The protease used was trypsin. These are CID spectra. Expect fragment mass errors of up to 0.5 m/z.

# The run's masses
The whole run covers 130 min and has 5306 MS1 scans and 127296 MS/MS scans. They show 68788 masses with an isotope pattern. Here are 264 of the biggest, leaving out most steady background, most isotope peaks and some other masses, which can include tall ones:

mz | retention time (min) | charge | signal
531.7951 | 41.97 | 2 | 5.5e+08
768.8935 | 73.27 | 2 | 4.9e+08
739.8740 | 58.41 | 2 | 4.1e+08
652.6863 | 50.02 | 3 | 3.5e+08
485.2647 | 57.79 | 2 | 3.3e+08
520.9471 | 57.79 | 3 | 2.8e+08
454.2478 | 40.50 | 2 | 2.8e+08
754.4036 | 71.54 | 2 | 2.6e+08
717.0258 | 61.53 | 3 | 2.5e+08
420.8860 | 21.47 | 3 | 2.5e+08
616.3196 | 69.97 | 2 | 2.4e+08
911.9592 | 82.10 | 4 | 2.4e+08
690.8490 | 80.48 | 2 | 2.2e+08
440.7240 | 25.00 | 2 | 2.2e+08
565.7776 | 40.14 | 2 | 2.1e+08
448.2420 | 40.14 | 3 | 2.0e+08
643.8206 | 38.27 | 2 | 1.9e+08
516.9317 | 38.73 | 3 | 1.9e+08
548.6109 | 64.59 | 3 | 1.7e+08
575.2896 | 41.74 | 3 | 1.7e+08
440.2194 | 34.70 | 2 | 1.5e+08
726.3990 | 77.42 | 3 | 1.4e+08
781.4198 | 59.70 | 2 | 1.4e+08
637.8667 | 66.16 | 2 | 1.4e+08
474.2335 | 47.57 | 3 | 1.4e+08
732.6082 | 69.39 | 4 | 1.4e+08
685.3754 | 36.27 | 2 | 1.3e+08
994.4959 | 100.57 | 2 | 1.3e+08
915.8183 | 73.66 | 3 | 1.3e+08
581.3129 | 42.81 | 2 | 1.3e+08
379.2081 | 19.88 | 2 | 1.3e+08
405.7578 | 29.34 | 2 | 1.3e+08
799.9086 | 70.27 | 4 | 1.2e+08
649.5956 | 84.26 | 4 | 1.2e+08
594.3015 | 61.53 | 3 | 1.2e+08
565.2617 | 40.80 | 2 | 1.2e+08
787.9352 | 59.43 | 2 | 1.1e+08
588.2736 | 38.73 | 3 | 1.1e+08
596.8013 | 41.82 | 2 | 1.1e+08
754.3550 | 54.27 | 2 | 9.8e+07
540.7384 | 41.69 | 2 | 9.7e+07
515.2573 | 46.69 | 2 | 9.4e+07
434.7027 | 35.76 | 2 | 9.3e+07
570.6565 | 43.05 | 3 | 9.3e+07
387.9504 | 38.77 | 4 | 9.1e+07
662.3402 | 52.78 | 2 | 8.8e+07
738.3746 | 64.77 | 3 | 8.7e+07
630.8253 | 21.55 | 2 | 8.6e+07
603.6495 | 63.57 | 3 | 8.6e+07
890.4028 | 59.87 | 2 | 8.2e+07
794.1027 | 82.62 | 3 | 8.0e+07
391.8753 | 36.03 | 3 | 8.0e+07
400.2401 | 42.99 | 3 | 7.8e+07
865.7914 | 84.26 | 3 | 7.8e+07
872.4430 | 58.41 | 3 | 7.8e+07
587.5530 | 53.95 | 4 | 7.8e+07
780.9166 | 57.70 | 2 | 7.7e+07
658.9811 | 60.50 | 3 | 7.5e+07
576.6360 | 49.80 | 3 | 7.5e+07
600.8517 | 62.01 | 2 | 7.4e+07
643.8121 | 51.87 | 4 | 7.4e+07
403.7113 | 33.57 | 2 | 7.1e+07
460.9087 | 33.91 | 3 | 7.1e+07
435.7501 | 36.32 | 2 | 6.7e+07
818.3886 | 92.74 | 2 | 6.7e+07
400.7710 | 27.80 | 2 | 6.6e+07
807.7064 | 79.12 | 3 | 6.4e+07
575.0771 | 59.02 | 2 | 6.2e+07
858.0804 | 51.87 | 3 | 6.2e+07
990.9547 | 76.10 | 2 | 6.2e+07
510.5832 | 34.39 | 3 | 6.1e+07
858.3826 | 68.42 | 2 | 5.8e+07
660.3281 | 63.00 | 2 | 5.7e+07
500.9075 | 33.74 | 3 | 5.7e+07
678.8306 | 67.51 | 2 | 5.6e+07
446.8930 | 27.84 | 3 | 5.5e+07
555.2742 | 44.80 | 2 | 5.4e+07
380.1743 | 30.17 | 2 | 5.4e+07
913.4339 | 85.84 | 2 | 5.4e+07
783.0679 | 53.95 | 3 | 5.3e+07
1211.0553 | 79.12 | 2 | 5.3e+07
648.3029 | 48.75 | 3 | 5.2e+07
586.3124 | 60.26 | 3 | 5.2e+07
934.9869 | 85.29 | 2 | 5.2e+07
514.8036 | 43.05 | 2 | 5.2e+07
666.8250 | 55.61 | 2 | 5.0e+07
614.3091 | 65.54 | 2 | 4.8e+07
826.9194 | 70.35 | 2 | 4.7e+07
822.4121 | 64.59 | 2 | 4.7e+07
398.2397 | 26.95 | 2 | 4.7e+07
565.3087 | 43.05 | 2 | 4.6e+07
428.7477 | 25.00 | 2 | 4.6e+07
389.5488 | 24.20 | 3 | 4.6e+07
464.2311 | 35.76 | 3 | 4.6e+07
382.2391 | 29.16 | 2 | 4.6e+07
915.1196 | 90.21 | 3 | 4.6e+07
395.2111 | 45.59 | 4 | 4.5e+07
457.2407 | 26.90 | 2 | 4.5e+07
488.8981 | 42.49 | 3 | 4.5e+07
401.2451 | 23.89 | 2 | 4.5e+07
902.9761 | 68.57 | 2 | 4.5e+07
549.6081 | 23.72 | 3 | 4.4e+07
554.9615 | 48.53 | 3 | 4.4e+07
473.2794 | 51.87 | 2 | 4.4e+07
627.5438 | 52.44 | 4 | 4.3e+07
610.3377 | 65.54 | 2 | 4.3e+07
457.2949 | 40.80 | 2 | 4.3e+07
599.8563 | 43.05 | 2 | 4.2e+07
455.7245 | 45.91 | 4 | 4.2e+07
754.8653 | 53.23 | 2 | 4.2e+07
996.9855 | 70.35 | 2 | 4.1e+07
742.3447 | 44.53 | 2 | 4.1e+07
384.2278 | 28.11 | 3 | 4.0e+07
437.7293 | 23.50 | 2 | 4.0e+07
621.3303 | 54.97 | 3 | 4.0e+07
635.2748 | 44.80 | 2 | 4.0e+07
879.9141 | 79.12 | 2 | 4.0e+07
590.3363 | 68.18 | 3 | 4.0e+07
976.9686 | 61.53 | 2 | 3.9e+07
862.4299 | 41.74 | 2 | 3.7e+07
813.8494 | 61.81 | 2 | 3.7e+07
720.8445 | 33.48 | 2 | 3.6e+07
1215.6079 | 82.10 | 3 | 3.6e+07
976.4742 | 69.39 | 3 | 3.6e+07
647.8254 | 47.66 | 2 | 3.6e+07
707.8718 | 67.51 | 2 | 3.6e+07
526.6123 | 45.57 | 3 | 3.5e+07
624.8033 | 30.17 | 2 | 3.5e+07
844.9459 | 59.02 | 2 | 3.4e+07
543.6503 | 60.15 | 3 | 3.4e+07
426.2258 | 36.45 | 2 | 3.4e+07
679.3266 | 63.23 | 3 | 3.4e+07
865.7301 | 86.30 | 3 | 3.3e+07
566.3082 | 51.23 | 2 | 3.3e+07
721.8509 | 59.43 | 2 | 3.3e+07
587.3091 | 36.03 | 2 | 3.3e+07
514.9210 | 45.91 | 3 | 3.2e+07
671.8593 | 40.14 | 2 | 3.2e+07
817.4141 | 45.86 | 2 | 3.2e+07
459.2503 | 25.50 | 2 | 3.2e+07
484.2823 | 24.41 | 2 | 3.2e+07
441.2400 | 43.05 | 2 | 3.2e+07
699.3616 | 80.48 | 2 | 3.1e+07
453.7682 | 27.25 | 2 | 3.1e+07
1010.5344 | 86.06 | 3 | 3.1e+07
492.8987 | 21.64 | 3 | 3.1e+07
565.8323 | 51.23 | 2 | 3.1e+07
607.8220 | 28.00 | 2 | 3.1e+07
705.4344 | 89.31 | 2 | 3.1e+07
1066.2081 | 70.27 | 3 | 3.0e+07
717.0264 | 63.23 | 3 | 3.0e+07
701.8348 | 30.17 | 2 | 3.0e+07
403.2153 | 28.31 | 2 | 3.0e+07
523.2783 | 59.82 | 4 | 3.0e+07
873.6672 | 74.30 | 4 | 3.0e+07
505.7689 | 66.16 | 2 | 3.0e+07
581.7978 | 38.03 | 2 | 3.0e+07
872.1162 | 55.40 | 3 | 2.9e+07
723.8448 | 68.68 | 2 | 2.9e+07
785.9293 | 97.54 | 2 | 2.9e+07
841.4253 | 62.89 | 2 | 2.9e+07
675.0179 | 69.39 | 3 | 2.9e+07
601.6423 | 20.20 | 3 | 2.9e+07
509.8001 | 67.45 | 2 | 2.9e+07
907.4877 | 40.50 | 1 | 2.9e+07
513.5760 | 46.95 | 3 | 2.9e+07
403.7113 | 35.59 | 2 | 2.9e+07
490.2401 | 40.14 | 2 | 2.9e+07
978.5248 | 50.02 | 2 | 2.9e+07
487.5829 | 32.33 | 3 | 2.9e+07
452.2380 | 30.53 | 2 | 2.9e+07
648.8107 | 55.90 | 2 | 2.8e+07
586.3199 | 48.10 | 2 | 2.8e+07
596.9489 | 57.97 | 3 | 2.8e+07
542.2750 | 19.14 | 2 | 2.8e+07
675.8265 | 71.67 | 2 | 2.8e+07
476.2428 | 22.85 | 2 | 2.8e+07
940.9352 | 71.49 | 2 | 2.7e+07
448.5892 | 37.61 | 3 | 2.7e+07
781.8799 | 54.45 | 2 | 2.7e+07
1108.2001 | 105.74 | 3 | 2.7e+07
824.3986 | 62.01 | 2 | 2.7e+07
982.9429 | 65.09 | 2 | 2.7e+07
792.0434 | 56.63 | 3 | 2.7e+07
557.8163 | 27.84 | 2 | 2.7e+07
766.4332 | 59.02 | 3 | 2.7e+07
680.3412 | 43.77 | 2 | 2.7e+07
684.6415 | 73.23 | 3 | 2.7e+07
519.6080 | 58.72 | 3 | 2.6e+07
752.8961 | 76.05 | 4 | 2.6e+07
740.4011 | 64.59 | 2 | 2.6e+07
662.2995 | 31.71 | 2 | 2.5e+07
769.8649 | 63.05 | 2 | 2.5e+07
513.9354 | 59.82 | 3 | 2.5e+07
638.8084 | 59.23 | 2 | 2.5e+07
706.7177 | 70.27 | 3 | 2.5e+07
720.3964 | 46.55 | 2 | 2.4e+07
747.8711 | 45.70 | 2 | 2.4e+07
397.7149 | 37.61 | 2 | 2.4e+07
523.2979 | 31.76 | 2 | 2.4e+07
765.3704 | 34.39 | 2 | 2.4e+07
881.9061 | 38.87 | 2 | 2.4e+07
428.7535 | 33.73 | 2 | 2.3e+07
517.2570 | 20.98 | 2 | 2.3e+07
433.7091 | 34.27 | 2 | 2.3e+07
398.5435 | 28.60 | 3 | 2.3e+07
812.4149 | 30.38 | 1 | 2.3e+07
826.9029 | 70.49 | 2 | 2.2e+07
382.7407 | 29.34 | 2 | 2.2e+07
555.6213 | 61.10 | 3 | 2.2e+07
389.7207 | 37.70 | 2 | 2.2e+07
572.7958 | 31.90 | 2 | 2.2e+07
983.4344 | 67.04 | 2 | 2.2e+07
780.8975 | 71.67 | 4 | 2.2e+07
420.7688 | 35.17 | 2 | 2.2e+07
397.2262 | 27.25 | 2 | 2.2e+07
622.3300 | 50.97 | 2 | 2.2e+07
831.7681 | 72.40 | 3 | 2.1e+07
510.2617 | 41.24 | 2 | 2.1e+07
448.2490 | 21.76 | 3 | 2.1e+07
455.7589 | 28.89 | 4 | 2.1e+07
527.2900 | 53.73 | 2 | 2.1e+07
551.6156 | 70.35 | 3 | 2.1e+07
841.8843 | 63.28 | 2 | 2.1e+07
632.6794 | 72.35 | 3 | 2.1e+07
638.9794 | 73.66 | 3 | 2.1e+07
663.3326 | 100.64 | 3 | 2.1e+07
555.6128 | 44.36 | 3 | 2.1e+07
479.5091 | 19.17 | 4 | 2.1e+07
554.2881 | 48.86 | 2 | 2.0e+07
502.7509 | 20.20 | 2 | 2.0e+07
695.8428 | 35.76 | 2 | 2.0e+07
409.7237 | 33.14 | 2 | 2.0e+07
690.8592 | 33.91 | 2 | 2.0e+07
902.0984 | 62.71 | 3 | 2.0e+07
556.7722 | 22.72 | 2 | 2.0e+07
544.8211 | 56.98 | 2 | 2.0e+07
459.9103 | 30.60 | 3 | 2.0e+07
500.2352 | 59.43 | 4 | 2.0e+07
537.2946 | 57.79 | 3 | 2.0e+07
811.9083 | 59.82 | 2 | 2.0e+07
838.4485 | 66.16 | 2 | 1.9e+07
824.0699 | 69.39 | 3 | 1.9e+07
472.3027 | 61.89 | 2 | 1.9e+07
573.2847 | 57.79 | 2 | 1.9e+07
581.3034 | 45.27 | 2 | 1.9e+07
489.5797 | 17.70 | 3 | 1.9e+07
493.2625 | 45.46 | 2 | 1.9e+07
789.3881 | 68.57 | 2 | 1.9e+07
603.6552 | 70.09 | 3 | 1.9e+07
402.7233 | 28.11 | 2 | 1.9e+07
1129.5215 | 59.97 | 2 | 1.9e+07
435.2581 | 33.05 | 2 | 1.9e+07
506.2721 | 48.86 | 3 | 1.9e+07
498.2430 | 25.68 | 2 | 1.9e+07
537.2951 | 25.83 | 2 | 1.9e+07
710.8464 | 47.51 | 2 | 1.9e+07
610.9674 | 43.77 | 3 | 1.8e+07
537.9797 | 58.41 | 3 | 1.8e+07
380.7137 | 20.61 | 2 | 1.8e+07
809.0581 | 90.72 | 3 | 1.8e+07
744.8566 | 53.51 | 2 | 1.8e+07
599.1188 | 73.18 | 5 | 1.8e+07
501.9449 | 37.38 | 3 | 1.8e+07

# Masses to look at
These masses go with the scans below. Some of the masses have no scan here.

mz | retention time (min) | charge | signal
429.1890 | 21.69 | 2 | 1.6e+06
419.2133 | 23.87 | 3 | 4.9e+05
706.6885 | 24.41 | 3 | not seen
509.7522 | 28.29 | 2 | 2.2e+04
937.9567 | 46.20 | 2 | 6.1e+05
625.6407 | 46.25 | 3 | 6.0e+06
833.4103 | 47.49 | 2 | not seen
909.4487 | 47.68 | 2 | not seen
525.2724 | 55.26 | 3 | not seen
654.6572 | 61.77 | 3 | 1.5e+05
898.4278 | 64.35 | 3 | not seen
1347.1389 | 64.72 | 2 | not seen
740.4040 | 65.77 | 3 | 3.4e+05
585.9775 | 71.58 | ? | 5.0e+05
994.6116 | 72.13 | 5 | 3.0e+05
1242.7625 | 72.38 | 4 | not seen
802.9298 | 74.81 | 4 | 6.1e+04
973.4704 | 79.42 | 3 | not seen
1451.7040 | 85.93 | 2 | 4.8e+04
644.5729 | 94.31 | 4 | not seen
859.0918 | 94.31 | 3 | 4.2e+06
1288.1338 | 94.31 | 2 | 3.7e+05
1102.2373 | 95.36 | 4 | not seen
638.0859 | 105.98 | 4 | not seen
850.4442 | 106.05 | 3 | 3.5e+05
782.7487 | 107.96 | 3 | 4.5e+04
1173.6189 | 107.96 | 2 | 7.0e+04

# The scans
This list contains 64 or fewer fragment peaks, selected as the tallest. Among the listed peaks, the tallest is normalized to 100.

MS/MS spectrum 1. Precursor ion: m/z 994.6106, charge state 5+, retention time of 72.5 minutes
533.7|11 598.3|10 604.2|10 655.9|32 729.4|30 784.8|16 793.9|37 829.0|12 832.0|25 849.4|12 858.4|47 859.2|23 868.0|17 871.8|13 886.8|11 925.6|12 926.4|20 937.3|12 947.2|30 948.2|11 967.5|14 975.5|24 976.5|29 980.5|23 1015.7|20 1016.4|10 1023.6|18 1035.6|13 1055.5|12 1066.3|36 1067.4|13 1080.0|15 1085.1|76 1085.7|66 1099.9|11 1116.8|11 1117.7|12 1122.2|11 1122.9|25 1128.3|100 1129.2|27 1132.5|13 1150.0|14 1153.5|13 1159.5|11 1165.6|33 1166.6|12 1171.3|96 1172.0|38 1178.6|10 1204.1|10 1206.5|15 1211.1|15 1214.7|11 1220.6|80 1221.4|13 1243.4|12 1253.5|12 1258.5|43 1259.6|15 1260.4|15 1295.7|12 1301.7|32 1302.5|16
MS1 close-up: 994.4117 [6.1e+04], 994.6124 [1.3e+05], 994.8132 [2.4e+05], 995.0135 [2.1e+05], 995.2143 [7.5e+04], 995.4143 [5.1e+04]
Annotation:
y4: 604.2
y7: 975.5
y13^2+: 868.0
y14^2+: 925.6
y16^2+: 1035.6
y25^3+: 1085.1
y26^3+: 1128.3
y27^3+: 1171.3
y28^3+: 1220.6
y29^3+: 1258.5
y30^3+: 1301.7
b7: 937.3
b9^2+: 598.3
b10^2+: 655.9
b11^2+: 729.4
b12^2+: 793.9
b13^2+: 858.4
b16^2+: 1015.7
b19^2+: 1243.4
y24^3+ or b8: 1066.3
b18^2+ or b9-17: 1178.6
Suggested sequence: KQVHEEWEEDFEEGQEYYEREEGYDEGEEEWEEIYHER with an M+1 precursor
Assignment confidence: tentative, 45%
Could also be: KQVHEEWEEDFEEGQEYYER(cit)EEGYDEGEEEWEEIYHER - tentative, 40%

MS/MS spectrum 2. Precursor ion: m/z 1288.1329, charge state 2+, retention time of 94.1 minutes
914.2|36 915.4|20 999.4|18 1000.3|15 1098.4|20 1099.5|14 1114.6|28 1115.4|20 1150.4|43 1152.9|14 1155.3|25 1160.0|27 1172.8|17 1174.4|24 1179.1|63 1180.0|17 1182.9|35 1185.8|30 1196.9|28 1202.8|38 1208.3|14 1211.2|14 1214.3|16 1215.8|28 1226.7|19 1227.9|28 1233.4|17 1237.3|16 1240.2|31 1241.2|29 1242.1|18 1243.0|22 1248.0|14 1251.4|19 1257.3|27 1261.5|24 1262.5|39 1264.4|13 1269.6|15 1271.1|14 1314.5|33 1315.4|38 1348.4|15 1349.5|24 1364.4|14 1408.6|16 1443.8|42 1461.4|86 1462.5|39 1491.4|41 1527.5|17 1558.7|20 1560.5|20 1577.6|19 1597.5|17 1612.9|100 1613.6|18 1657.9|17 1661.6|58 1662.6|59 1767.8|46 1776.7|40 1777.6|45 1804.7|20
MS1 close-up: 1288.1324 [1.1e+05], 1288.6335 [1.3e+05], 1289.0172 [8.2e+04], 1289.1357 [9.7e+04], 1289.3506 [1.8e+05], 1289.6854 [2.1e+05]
Annotation:
y8: 999.4
y9: 1098.4
y11: 1314.5
y12: 1461.4
y13: 1560.5
y14: 1661.6
y15: 1776.7
y21^2+: 1174.4
b9: 914.2
b11: 1114.6
b12: 1261.5
b13: 1348.4
b15-18: 1558.7
y9 isotope: 1099.5
b11 isotope: 1115.4
y12 isotope: 1462.5
y14 isotope: 1662.6
y15 isotope: 1777.6
Suggested sequence: KVNAEGTVDTVFSEVC(cam)TYLDSLK
Assignment confidence: fairly confident, 90%

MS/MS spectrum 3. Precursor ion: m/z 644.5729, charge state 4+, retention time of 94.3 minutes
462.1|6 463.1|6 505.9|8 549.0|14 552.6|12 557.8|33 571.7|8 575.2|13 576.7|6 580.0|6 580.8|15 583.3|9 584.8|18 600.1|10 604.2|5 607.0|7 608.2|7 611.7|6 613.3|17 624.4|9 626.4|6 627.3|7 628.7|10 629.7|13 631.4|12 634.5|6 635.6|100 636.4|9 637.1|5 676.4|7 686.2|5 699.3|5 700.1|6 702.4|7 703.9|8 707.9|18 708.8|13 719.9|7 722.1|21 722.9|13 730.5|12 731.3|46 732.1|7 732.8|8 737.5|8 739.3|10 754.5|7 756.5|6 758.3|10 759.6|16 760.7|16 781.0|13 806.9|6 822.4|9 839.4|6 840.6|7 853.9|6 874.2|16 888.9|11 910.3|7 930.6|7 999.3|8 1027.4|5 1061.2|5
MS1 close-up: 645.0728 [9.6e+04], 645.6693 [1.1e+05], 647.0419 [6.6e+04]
Annotation:
y5: 575.2
y7: 839.4
y8: 999.3
y12^2+: 731.3
y13^2+: 781.0
y15^2+: 888.9
b11^2+: 557.8
b12^2+: 631.4
b14^2+: 739.3
b11-18^2+: 549.0
b14-18^2+: 730.5
y7-17 or y14-18^2+: 822.4
Suggested sequence: KVNAEGTVDTVFSEVC(cam)TYLDSLK
Assignment confidence: fairly confident, 90%

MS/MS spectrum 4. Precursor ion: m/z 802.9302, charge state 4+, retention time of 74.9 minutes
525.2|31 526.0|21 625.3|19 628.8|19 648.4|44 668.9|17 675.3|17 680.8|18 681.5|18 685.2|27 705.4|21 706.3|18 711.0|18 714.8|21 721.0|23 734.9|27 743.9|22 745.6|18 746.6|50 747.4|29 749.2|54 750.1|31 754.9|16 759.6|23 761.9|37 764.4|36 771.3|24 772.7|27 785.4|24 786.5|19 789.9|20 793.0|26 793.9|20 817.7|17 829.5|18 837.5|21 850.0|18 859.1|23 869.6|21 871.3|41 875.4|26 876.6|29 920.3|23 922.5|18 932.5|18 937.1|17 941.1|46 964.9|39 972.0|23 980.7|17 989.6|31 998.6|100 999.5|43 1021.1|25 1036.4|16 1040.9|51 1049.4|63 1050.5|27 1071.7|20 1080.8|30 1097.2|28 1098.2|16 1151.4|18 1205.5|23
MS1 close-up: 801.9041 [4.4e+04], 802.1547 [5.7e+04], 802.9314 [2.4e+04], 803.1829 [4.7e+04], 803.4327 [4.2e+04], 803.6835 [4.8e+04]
Annotation:
y8: 837.5
y10: 1049.4
y17^2+: 871.3
b14^2+: 734.9
b16^2+: 859.1
b18^2+: 937.1
b19^2+: 980.7
b21^2+: 1080.8
b9-17: 922.5
y10 isotope: 1050.5
Suggested sequence: TLAVKPLSETTDLVFTGVSVTPDPQDPGPVK
Assignment confidence: fairly confident, 90%

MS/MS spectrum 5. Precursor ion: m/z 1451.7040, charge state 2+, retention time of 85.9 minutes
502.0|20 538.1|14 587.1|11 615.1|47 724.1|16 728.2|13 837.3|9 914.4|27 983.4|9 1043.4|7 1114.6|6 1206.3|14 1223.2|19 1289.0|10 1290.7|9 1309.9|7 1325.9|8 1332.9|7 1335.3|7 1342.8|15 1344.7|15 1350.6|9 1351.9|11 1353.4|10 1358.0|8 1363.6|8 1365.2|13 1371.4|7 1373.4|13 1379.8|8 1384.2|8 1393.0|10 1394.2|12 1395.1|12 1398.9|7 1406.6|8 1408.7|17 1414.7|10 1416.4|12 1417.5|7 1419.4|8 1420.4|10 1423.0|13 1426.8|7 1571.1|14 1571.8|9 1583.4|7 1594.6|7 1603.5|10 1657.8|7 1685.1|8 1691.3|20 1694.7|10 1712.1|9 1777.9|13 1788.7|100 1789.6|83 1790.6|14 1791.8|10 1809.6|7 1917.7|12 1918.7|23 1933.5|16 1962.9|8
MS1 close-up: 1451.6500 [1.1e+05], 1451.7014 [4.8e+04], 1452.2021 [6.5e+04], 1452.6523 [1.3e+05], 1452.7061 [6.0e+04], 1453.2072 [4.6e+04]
Annotation:
y9: 1043.4
y10: 1206.3
y11: 1335.3
y15: 1788.7
y16: 1917.7
y21^2+: 1223.2
b11: 1114.6
y24-18^2+: 1350.6
y15 isotope: 1789.6
Suggested sequence: LAAAMPVAFLEPELNEYNAC(cam)SVYTTK
Assignment confidence: fairly confident, 90%

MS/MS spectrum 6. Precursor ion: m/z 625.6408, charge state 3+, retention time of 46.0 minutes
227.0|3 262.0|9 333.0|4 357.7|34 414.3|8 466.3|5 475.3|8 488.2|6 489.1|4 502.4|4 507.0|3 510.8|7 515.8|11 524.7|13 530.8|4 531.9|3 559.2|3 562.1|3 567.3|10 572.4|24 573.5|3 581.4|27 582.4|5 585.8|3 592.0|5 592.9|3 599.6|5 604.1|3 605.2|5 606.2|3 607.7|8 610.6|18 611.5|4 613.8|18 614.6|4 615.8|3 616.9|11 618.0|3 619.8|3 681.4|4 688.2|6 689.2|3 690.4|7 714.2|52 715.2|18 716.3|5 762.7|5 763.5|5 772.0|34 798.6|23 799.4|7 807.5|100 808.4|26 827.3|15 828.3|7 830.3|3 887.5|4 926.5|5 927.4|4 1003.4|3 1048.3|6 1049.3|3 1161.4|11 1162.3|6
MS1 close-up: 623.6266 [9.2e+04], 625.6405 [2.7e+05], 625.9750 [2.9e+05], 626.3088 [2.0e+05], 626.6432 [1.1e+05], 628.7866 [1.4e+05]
Annotation:
y4: 488.2
y6: 714.2
y6^2+: 357.7
y7: 827.3
y7^2+: 414.3
y8: 926.5
y12^2+: 690.4
y13^2+: 772.0
y14^2+: 807.5
y15^2+: 887.5
b2: 262.0
b3: 333.0
b8^2+: 475.3
b9: 1048.3
b9^2+: 524.7
b10: 1161.4
b10^2+: 581.4
b9-18^2+: 515.8
b10-18^2+: 572.4
y6 isotope: 715.2
y7 isotope: 828.3
y8 isotope: 927.4
b9 isotope: 1049.3
b10 isotope: 1162.3
Suggested sequence: TC(cam)AYTNHTVLPEALER
Assignment confidence: confident, 99%

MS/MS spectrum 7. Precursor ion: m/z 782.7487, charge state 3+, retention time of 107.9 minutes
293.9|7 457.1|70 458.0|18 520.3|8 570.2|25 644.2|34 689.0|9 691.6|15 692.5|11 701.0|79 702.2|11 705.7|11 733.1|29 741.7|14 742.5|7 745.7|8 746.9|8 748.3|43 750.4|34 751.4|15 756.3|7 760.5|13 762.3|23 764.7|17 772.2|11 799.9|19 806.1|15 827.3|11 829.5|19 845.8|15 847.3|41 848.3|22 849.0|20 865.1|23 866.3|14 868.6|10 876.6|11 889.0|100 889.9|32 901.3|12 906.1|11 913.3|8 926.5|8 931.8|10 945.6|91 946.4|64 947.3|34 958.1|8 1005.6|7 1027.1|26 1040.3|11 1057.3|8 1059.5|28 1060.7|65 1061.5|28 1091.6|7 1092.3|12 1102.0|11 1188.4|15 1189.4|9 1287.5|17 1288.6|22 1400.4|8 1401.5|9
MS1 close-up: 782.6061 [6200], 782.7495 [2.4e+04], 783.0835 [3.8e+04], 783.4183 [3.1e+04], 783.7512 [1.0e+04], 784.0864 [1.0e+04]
Annotation:
y2: 293.9
y3: 457.1
y4: 570.2
y5: 733.1
y6: 847.3
y7: 946.4
y8: 1059.5
y18^2+: 1060.7
b10: 1057.3
b11: 1188.4
b12: 1287.5
b12^2+: 644.2
b13^2+: 701.0
b14^2+: 750.4
b16^2+: 889.0
b17^2+: 945.6
b18^2+: 1027.1
y14-18^2+: 829.5
b10-18^2+: 520.3
b19-18^2+: 1091.6
y3 isotope: 458.0
y6 isotope: 848.3
y7 isotope: 947.3
b11 isotope: 1189.4
Suggested sequence: LISELDDGTLMVLVNYIYFK
Assignment confidence: confident, 99%

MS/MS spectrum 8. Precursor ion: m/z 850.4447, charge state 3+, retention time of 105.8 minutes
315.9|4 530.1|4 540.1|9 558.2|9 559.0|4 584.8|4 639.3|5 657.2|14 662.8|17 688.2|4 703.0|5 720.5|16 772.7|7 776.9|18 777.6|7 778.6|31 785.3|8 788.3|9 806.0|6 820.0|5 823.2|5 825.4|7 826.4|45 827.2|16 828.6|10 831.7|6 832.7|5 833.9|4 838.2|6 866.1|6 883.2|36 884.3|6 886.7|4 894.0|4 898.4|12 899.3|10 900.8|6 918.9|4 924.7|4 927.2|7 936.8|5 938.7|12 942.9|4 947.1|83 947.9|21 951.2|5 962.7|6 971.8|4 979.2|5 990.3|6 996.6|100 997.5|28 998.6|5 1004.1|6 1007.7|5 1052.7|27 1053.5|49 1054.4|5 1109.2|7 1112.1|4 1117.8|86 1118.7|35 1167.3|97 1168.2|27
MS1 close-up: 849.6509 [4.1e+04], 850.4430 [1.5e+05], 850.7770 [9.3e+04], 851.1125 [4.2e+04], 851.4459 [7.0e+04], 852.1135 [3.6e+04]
Annotation:
y11^2+: 662.8
y12^2+: 720.5
y13^2+: 776.9
y14^2+: 826.4
y15^2+: 883.2
y16^2+: 947.1
y17^2+: 996.6
y18^2+: 1053.5
y19^2+: 1117.8
y20^2+: 1167.3
b3: 315.9
b5: 558.2
b6: 657.2
b7: 785.3
b8: 898.4
b5-18: 540.1
b6-18: 639.3
y20^3+ or y6: 778.6
Suggested sequence: SEVELVQIVIDGVNYLVDC(cam)EKK
Assignment confidence: confident, 99%

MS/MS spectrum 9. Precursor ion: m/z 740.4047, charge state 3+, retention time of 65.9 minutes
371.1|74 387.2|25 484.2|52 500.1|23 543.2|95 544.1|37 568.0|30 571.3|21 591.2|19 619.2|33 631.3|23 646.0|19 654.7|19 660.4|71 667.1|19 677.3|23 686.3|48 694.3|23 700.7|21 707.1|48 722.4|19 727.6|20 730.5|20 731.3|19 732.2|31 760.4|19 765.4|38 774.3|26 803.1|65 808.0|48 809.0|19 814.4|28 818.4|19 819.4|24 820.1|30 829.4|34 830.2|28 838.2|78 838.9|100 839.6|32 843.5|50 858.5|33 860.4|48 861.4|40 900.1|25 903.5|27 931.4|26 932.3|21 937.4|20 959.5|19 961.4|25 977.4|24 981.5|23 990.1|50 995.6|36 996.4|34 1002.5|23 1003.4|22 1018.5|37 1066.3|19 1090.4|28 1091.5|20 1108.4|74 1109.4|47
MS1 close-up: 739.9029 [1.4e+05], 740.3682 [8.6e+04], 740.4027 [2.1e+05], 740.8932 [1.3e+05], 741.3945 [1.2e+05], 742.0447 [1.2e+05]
Annotation:
y3: 371.1
y4: 484.2
y5: 631.3
y6: 732.2
y8: 860.4
y9: 931.4
y10: 1002.5
y12^2+: 619.2
Suggested sequence: WEGVLREIAYAAGATFLPVR
Assignment confidence: confident, 99%

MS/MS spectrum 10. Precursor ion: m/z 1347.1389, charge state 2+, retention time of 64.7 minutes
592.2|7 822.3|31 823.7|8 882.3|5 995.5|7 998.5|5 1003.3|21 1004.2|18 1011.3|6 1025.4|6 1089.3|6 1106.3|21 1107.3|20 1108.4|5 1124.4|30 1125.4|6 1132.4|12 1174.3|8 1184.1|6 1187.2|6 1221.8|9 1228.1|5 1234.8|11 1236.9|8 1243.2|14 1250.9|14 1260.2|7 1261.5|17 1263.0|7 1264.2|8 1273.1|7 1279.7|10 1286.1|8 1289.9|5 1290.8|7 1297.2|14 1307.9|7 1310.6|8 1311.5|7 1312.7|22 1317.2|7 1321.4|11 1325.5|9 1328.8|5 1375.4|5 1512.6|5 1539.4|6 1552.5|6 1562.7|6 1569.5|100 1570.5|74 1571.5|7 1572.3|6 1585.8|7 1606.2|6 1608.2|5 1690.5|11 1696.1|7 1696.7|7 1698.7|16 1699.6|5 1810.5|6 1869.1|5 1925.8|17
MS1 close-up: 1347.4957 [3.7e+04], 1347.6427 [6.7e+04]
Annotation:
y5: 592.2
y9: 1003.3
y10: 1132.4
y12: 1375.4
y14: 1569.5
y15: 1698.7
y17: 1925.8
b8: 882.3
b9: 995.5
b10: 1124.4
b15: 1690.5
y14-17: 1552.5
b10-18: 1106.3
b10 isotope: 1125.4
y14 isotope: 1570.5
y15 isotope: 1699.6
Suggested sequence: TLLGYGYNIEPPDQEPSQVDSQSR
Assignment confidence: fairly confident, 90%

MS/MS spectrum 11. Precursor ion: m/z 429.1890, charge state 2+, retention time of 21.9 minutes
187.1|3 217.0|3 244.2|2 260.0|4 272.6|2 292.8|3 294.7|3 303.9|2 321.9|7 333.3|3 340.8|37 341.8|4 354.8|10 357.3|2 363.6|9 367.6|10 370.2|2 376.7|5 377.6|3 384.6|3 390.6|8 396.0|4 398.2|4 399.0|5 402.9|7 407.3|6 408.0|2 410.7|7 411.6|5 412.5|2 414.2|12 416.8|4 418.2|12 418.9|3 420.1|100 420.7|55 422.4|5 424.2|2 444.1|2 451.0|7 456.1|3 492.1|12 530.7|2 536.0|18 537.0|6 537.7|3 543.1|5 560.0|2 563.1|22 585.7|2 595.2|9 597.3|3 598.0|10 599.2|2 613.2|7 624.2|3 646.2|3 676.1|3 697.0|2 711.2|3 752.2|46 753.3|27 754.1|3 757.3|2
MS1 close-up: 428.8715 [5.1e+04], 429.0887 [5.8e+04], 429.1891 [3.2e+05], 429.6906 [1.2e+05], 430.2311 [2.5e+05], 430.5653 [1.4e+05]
Annotation:
y3: 321.9
y4: 451.0
y5: 598.0
b2: 260.0
b4: 536.0
b6: 752.2
y3-18: 303.9
a5: 595.2
p-18^2+: 420.1
b4 isotope: 537.0
b6 isotope: 753.3
Suggested sequence: KMFESES
Assignment confidence: leaning, 80%

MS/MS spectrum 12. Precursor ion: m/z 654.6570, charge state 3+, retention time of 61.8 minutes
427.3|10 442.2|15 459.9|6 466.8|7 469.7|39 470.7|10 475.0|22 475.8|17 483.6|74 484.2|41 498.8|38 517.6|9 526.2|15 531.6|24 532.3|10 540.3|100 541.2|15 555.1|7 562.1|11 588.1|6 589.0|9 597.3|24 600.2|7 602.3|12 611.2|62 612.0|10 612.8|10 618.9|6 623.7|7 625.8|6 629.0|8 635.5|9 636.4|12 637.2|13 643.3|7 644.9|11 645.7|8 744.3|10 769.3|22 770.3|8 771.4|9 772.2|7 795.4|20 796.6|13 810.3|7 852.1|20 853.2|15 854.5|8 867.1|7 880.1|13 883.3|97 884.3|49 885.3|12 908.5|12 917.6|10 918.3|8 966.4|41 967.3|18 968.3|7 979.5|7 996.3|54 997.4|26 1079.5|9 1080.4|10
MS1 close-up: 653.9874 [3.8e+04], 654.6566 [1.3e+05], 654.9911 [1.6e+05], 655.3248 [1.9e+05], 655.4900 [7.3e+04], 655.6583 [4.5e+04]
Annotation:
y7: 769.3
y8: 883.3
y8^2+: 442.2
y9: 996.3
y9^2+: 498.8
y10^2+: 555.1
y11^2+: 612.8
y14^2+: 795.4
y16^2+: 917.6
b6: 611.2
b8^2+: 427.3
b9: 966.4
b9^2+: 483.6
b10: 1079.5
b10^2+: 540.3
b11^2+: 597.3
y6-17: 637.2
y15^2+ or b16^2+: 852.1
b17^2+ or y16-18^2+: 908.5
y7 isotope: 770.3
y8 isotope: 884.3
b9 isotope: 967.3
y9 isotope: 997.4
Suggested sequence: GAMITHQNIINDCSGFIK
Assignment confidence: confident, 99%

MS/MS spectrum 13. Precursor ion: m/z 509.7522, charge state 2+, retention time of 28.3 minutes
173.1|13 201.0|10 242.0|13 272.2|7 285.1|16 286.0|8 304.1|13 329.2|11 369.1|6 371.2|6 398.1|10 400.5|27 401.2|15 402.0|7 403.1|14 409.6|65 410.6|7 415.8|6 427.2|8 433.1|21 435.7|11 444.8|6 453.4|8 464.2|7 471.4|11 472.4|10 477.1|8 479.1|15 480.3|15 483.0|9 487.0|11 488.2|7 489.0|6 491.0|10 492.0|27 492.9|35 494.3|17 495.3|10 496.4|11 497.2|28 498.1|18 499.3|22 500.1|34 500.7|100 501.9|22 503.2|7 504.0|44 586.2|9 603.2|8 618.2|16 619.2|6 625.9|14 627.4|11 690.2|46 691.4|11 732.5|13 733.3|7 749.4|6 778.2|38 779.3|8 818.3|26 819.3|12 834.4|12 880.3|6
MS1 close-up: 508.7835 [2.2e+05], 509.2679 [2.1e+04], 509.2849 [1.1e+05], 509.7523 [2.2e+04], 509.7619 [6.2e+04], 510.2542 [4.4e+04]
Annotation:
y2: 304.1
y3: 433.1
y4: 504.0
y5: 690.2
y6: 818.3
y6^2+: 409.6
b2: 201.0
b3: 329.2
b5: 586.2
b4-18: 497.2
a2: 173.1
p-18^2+: 500.7
y6 isotope: 819.3
Suggested sequence: VTQWAEER
Assignment confidence: confident, 98%

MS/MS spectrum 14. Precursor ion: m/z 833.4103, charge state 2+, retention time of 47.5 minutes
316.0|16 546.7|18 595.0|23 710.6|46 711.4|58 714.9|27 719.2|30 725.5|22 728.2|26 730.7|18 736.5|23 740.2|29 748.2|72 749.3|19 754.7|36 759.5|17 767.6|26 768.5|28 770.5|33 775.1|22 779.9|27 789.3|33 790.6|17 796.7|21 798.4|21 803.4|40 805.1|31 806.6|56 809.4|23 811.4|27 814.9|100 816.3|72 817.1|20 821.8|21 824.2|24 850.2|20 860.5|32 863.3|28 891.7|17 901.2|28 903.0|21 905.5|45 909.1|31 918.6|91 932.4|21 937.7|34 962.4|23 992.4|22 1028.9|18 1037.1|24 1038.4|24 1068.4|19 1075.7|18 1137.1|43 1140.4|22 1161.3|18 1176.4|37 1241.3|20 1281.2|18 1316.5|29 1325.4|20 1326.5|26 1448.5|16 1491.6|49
Annotation:
y6: 748.2
y7: 863.3
y8: 992.4
b7: 803.4
b8: 918.6
b10: 1176.4
b13: 1491.6
p-18^2+: 824.2
y6 isotope: 749.3
Suggested sequence: RIGIFSEN(deam)EEVTDR
Assignment confidence: tentative, 50%

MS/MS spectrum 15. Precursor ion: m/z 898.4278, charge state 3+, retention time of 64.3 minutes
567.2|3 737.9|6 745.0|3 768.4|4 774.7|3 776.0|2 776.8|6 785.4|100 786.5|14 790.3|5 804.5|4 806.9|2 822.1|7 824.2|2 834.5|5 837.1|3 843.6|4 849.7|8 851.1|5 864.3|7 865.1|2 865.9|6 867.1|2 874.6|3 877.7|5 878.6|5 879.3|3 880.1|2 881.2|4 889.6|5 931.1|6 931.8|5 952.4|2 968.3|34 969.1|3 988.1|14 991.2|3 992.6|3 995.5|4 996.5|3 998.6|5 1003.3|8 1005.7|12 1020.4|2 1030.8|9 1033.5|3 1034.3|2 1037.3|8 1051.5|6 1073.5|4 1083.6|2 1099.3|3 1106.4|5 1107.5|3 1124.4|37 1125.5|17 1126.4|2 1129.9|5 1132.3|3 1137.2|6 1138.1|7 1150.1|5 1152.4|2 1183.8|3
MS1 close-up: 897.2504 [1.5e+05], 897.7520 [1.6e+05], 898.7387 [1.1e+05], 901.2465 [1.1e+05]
The same neutral mass as scan 10, in a different charge state and at about the same time. Shared peaks include scan 10's b9, b10 and y9.
Annotation:
y9: 1003.3
y14^2+: 785.4
y15^2+: 849.7
b7: 768.4
b9: 995.5
b10: 1124.4
b10 isotope: 1125.5
Suggested sequence: TLLGYGYNIEPPDQEPSQVDSQSR
Assignment confidence: fairly confident, 90%

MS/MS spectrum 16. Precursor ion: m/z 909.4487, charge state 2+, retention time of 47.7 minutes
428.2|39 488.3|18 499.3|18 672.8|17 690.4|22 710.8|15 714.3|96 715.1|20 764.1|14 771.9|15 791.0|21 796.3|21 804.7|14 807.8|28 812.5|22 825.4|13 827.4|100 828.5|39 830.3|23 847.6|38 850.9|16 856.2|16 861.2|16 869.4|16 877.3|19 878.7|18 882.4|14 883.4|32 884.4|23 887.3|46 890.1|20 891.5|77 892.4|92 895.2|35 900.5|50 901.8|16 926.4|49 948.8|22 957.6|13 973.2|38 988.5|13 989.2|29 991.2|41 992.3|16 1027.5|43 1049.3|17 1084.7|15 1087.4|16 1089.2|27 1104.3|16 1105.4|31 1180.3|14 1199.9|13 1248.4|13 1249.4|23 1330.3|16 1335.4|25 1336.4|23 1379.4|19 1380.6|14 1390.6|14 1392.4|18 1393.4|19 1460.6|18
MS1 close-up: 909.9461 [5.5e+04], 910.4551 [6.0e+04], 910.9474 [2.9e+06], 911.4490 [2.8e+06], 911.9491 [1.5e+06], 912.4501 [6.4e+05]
Relative to scan 6, this peptide measures about 57.02 Da lighter. Shared peaks include that scan's y4, y6, y7, y8, y12^2+ and y13^2+. Moved by the same mass: that scan's b10 to 1104.3.
Annotation:
y4: 488.3
y6: 714.3
y7: 827.4
y8: 926.4
y9: 1027.5
y12^2+: 690.4
y13^2+: 771.9
b10: 1104.3
b9-18: 973.2
b10-17: 1087.4
p-18^2+: 900.5
y6 isotope: 715.1
y7 isotope: 828.5
Suggested sequence: TCAYTNHTVLPEALER
Assignment confidence: confident, 99%

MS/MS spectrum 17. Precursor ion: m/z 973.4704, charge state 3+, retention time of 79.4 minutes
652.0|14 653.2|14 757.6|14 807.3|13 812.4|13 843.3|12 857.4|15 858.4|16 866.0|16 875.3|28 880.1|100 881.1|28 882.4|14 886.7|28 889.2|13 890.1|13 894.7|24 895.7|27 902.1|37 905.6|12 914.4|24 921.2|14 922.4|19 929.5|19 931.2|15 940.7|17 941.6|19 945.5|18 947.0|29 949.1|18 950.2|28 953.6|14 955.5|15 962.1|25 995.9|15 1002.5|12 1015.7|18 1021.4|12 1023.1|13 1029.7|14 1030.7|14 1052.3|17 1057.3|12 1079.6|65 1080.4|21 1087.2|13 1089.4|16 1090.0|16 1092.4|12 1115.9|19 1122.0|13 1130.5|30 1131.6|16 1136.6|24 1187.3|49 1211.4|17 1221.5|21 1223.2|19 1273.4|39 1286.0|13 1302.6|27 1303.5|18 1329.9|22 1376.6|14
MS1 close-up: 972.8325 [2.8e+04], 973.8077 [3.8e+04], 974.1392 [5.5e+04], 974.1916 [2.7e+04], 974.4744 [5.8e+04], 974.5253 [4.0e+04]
Annotation:
y7: 858.4
y8: 929.5
y21^2+: 1223.2
b11: 1130.5
b11 isotope: 1131.6
Suggested sequence: LAAAM(ox)PVAFLEPELNEYNAC(cam)SVYTTK
Assignment confidence: tentative, 60%

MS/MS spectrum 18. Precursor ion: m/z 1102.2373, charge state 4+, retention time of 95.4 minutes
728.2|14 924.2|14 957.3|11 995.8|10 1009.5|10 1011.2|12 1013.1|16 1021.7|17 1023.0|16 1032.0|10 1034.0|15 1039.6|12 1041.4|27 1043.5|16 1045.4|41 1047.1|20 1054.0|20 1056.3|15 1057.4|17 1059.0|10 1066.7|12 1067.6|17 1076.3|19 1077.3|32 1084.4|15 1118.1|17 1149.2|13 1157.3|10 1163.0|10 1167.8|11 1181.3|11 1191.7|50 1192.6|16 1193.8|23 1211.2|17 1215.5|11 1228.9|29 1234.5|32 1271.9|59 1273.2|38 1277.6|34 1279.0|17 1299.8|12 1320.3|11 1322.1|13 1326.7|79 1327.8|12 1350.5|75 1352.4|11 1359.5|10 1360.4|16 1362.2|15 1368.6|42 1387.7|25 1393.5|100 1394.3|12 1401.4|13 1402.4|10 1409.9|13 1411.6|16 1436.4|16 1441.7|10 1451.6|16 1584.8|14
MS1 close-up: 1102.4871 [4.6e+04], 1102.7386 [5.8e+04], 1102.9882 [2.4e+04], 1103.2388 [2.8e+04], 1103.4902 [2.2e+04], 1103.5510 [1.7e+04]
Annotation:
y8: 1077.3
y17^2+: 1118.1
y18^2+: 1191.7
y19^2+: 1273.2
y22^2+: 1451.6
y29^3+: 1277.6
y30^3+: 1326.7
y31^3+: 1350.5
y32^3+: 1393.5
b16^2+: 1013.1
b19^2+: 1215.5
b32^3+: 1368.6
Suggested sequence: VEEAFEEEEFHEVQEYFEEEEFHEVEEFIRVEER
Assignment confidence: confident, 99%

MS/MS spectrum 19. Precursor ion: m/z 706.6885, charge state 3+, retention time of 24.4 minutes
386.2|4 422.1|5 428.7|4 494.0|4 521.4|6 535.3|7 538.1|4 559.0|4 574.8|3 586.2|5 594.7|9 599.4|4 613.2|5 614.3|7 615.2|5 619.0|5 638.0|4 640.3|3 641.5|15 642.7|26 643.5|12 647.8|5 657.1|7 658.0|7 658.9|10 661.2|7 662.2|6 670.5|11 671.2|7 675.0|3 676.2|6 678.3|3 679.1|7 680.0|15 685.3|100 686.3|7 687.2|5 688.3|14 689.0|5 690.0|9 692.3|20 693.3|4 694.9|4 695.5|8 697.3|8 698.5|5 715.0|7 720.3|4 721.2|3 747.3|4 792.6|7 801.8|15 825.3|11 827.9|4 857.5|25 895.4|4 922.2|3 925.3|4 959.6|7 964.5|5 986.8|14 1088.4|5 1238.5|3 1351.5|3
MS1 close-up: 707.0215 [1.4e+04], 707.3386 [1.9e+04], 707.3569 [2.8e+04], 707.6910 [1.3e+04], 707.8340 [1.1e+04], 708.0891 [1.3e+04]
Annotation:
y5: 614.3
y11^2+: 658.9
b14^2+: 801.8
b16^2+: 922.2
b17^2+: 986.8
y3-18: 386.2
y6-18: 697.3
y12-18^2+: 685.3
Suggested sequence: IRDQM(ox)AATEQDKTPLQQ(deam)K
Assignment confidence: tentative, 55%
Could also be: IRDQM(ox)AATEQDKTPLQ(deam)QK - doubtful, 35%

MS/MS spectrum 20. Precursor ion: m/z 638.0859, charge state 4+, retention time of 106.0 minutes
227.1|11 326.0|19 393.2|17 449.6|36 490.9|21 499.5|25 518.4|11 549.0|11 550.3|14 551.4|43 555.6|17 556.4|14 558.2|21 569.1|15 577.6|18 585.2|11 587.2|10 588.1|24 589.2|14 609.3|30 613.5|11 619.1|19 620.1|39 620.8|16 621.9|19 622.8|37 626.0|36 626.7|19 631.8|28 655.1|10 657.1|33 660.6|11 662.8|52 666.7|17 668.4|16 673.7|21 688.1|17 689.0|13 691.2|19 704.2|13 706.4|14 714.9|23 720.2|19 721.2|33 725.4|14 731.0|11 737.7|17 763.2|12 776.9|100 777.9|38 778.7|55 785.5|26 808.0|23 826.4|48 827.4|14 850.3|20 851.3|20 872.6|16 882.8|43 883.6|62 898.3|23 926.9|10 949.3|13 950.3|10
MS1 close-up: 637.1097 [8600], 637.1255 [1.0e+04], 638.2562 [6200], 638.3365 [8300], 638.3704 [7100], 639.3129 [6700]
The same neutral mass as scan 8, in a different charge state and at about the same time. Recurring here: that scan's b6, b7, b8, y11^2+, y12^2+, y13^2+, y14^2+ and y15^2+.
Annotation:
y11^2+: 662.8
y12^2+: 720.2
y13^2+: 776.9
y14^2+: 826.4
y14^3+: 551.4
y15^2+: 882.8
b5: 558.2
b6: 657.1
b7: 785.5
b8: 898.3
b11^2+: 613.5
Suggested sequence: SEVELVQIVIDGVNYLVDC(cam)EKK
Assignment confidence: fairly confident, 90%

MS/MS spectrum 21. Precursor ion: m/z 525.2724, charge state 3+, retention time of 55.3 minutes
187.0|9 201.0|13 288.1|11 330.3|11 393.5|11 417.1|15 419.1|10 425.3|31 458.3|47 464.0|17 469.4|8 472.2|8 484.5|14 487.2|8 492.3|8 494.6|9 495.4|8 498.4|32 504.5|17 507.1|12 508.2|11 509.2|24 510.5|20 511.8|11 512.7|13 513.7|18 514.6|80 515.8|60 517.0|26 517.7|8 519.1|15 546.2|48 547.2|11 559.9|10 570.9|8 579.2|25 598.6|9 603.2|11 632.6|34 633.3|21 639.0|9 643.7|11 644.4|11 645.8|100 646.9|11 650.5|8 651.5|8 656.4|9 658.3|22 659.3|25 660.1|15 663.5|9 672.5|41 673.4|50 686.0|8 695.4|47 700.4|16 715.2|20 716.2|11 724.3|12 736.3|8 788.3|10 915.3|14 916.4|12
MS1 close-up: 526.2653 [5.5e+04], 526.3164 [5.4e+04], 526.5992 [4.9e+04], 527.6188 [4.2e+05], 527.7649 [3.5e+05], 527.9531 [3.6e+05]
Annotation:
y2: 288.1
y3: 417.1
y4: 546.2
y5: 659.3
y5^2+: 330.3
y6: 788.3
y8^2+: 494.6
y9^2+: 559.9
b6: 715.2
b7^2+: 393.5
b8: 915.3
b8^2+: 458.3
b9^2+: 514.6
b10^2+: 579.2
b11^2+: 643.7
b12^2+ or y12-18^2+: 700.4
y4 isotope: 547.2
b6 isotope: 716.2
Suggested sequence: RAN(deam)LMQAEIEELR
Assignment confidence: leaning, 65%
Could also be: RANLMQ(deam)AEIEELR - doubtful, 30%

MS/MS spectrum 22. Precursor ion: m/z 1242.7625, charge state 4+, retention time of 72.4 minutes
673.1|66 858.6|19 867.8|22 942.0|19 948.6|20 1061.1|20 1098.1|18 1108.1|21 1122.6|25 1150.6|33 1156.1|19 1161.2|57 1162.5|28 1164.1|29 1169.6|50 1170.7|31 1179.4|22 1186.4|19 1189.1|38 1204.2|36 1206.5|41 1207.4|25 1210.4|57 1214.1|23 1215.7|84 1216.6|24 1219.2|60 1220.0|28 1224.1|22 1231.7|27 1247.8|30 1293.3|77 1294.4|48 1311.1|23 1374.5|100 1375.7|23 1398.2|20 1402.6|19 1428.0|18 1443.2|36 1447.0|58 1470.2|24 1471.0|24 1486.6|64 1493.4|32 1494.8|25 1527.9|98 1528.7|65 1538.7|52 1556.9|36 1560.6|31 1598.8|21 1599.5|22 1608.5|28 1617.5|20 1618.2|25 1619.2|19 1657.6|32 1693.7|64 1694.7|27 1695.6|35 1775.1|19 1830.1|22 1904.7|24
Annotation:
y28^2+: 1830.1
y35^3+: 1538.7
b13^2+: 858.6
b24^2+: 1560.6
b25^2+: 1617.5
b28^2+: 1775.1
b30^2+: 1904.7
y10-17: 1402.6
y24^2+ or b37^3+: 1598.8
Suggested sequence: KQVHEEWEEDFEEGQEYYEREEGYDEGEEEWEEIYHER
Assignment confidence: fairly confident, 90%

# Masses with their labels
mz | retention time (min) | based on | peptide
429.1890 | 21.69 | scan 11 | KMFESES (uncertain)
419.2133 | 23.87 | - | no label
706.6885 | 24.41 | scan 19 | IRDQM(ox)AATEQDKTPLQQ(deam)K (site uncertain)
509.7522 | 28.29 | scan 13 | VTQWAEER
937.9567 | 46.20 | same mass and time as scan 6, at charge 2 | TC(cam)AYTNHTVLPEALER
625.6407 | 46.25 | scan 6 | TC(cam)AYTNHTVLPEALER
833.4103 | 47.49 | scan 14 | RIGIFSEN(deam)EEVTDR (only a guess)
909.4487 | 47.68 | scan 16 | TCAYTNHTVLPEALER
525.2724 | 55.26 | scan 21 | RAN(deam)LMQAEIEELR (site uncertain)
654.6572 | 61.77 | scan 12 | GAMITHQNIINDCSGFIK
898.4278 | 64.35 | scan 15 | TLLGYGYNIEPPDQEPSQVDSQSR
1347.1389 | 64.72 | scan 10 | TLLGYGYNIEPPDQEPSQVDSQSR
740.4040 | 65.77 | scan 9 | WEGVLREIAYAAGATFLPVR
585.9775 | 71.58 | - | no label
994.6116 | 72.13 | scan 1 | KQVHEEWEEDFEEGQEYYEREEGYDEGEEEWEEIYHER with an M+1 precursor (uncertain)
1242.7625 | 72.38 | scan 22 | KQVHEEWEEDFEEGQEYYEREEGYDEGEEEWEEIYHER
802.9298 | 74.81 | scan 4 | TLAVKPLSETTDLVFTGVSVTPDPQDPGPVK
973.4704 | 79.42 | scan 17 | LAAAM(ox)PVAFLEPELNEYNAC(cam)SVYTTK (uncertain)
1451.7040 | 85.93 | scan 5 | LAAAMPVAFLEPELNEYNAC(cam)SVYTTK
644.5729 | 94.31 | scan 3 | KVNAEGTVDTVFSEVC(cam)TYLDSLK
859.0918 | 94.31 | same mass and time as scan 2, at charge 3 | KVNAEGTVDTVFSEVC(cam)TYLDSLK
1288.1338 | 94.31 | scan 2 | KVNAEGTVDTVFSEVC(cam)TYLDSLK
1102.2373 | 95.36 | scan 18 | VEEAFEEEEFHEVQEYFEEEEFHEVEEFIRVEER
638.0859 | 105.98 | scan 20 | SEVELVQIVIDGVNYLVDC(cam)EKK
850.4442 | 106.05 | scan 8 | SEVELVQIVIDGVNYLVDC(cam)EKK
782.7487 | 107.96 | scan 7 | LISELDDGTLMVLVNYIYFK
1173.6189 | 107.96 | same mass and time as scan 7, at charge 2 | LISELDDGTLMVLVNYIYFK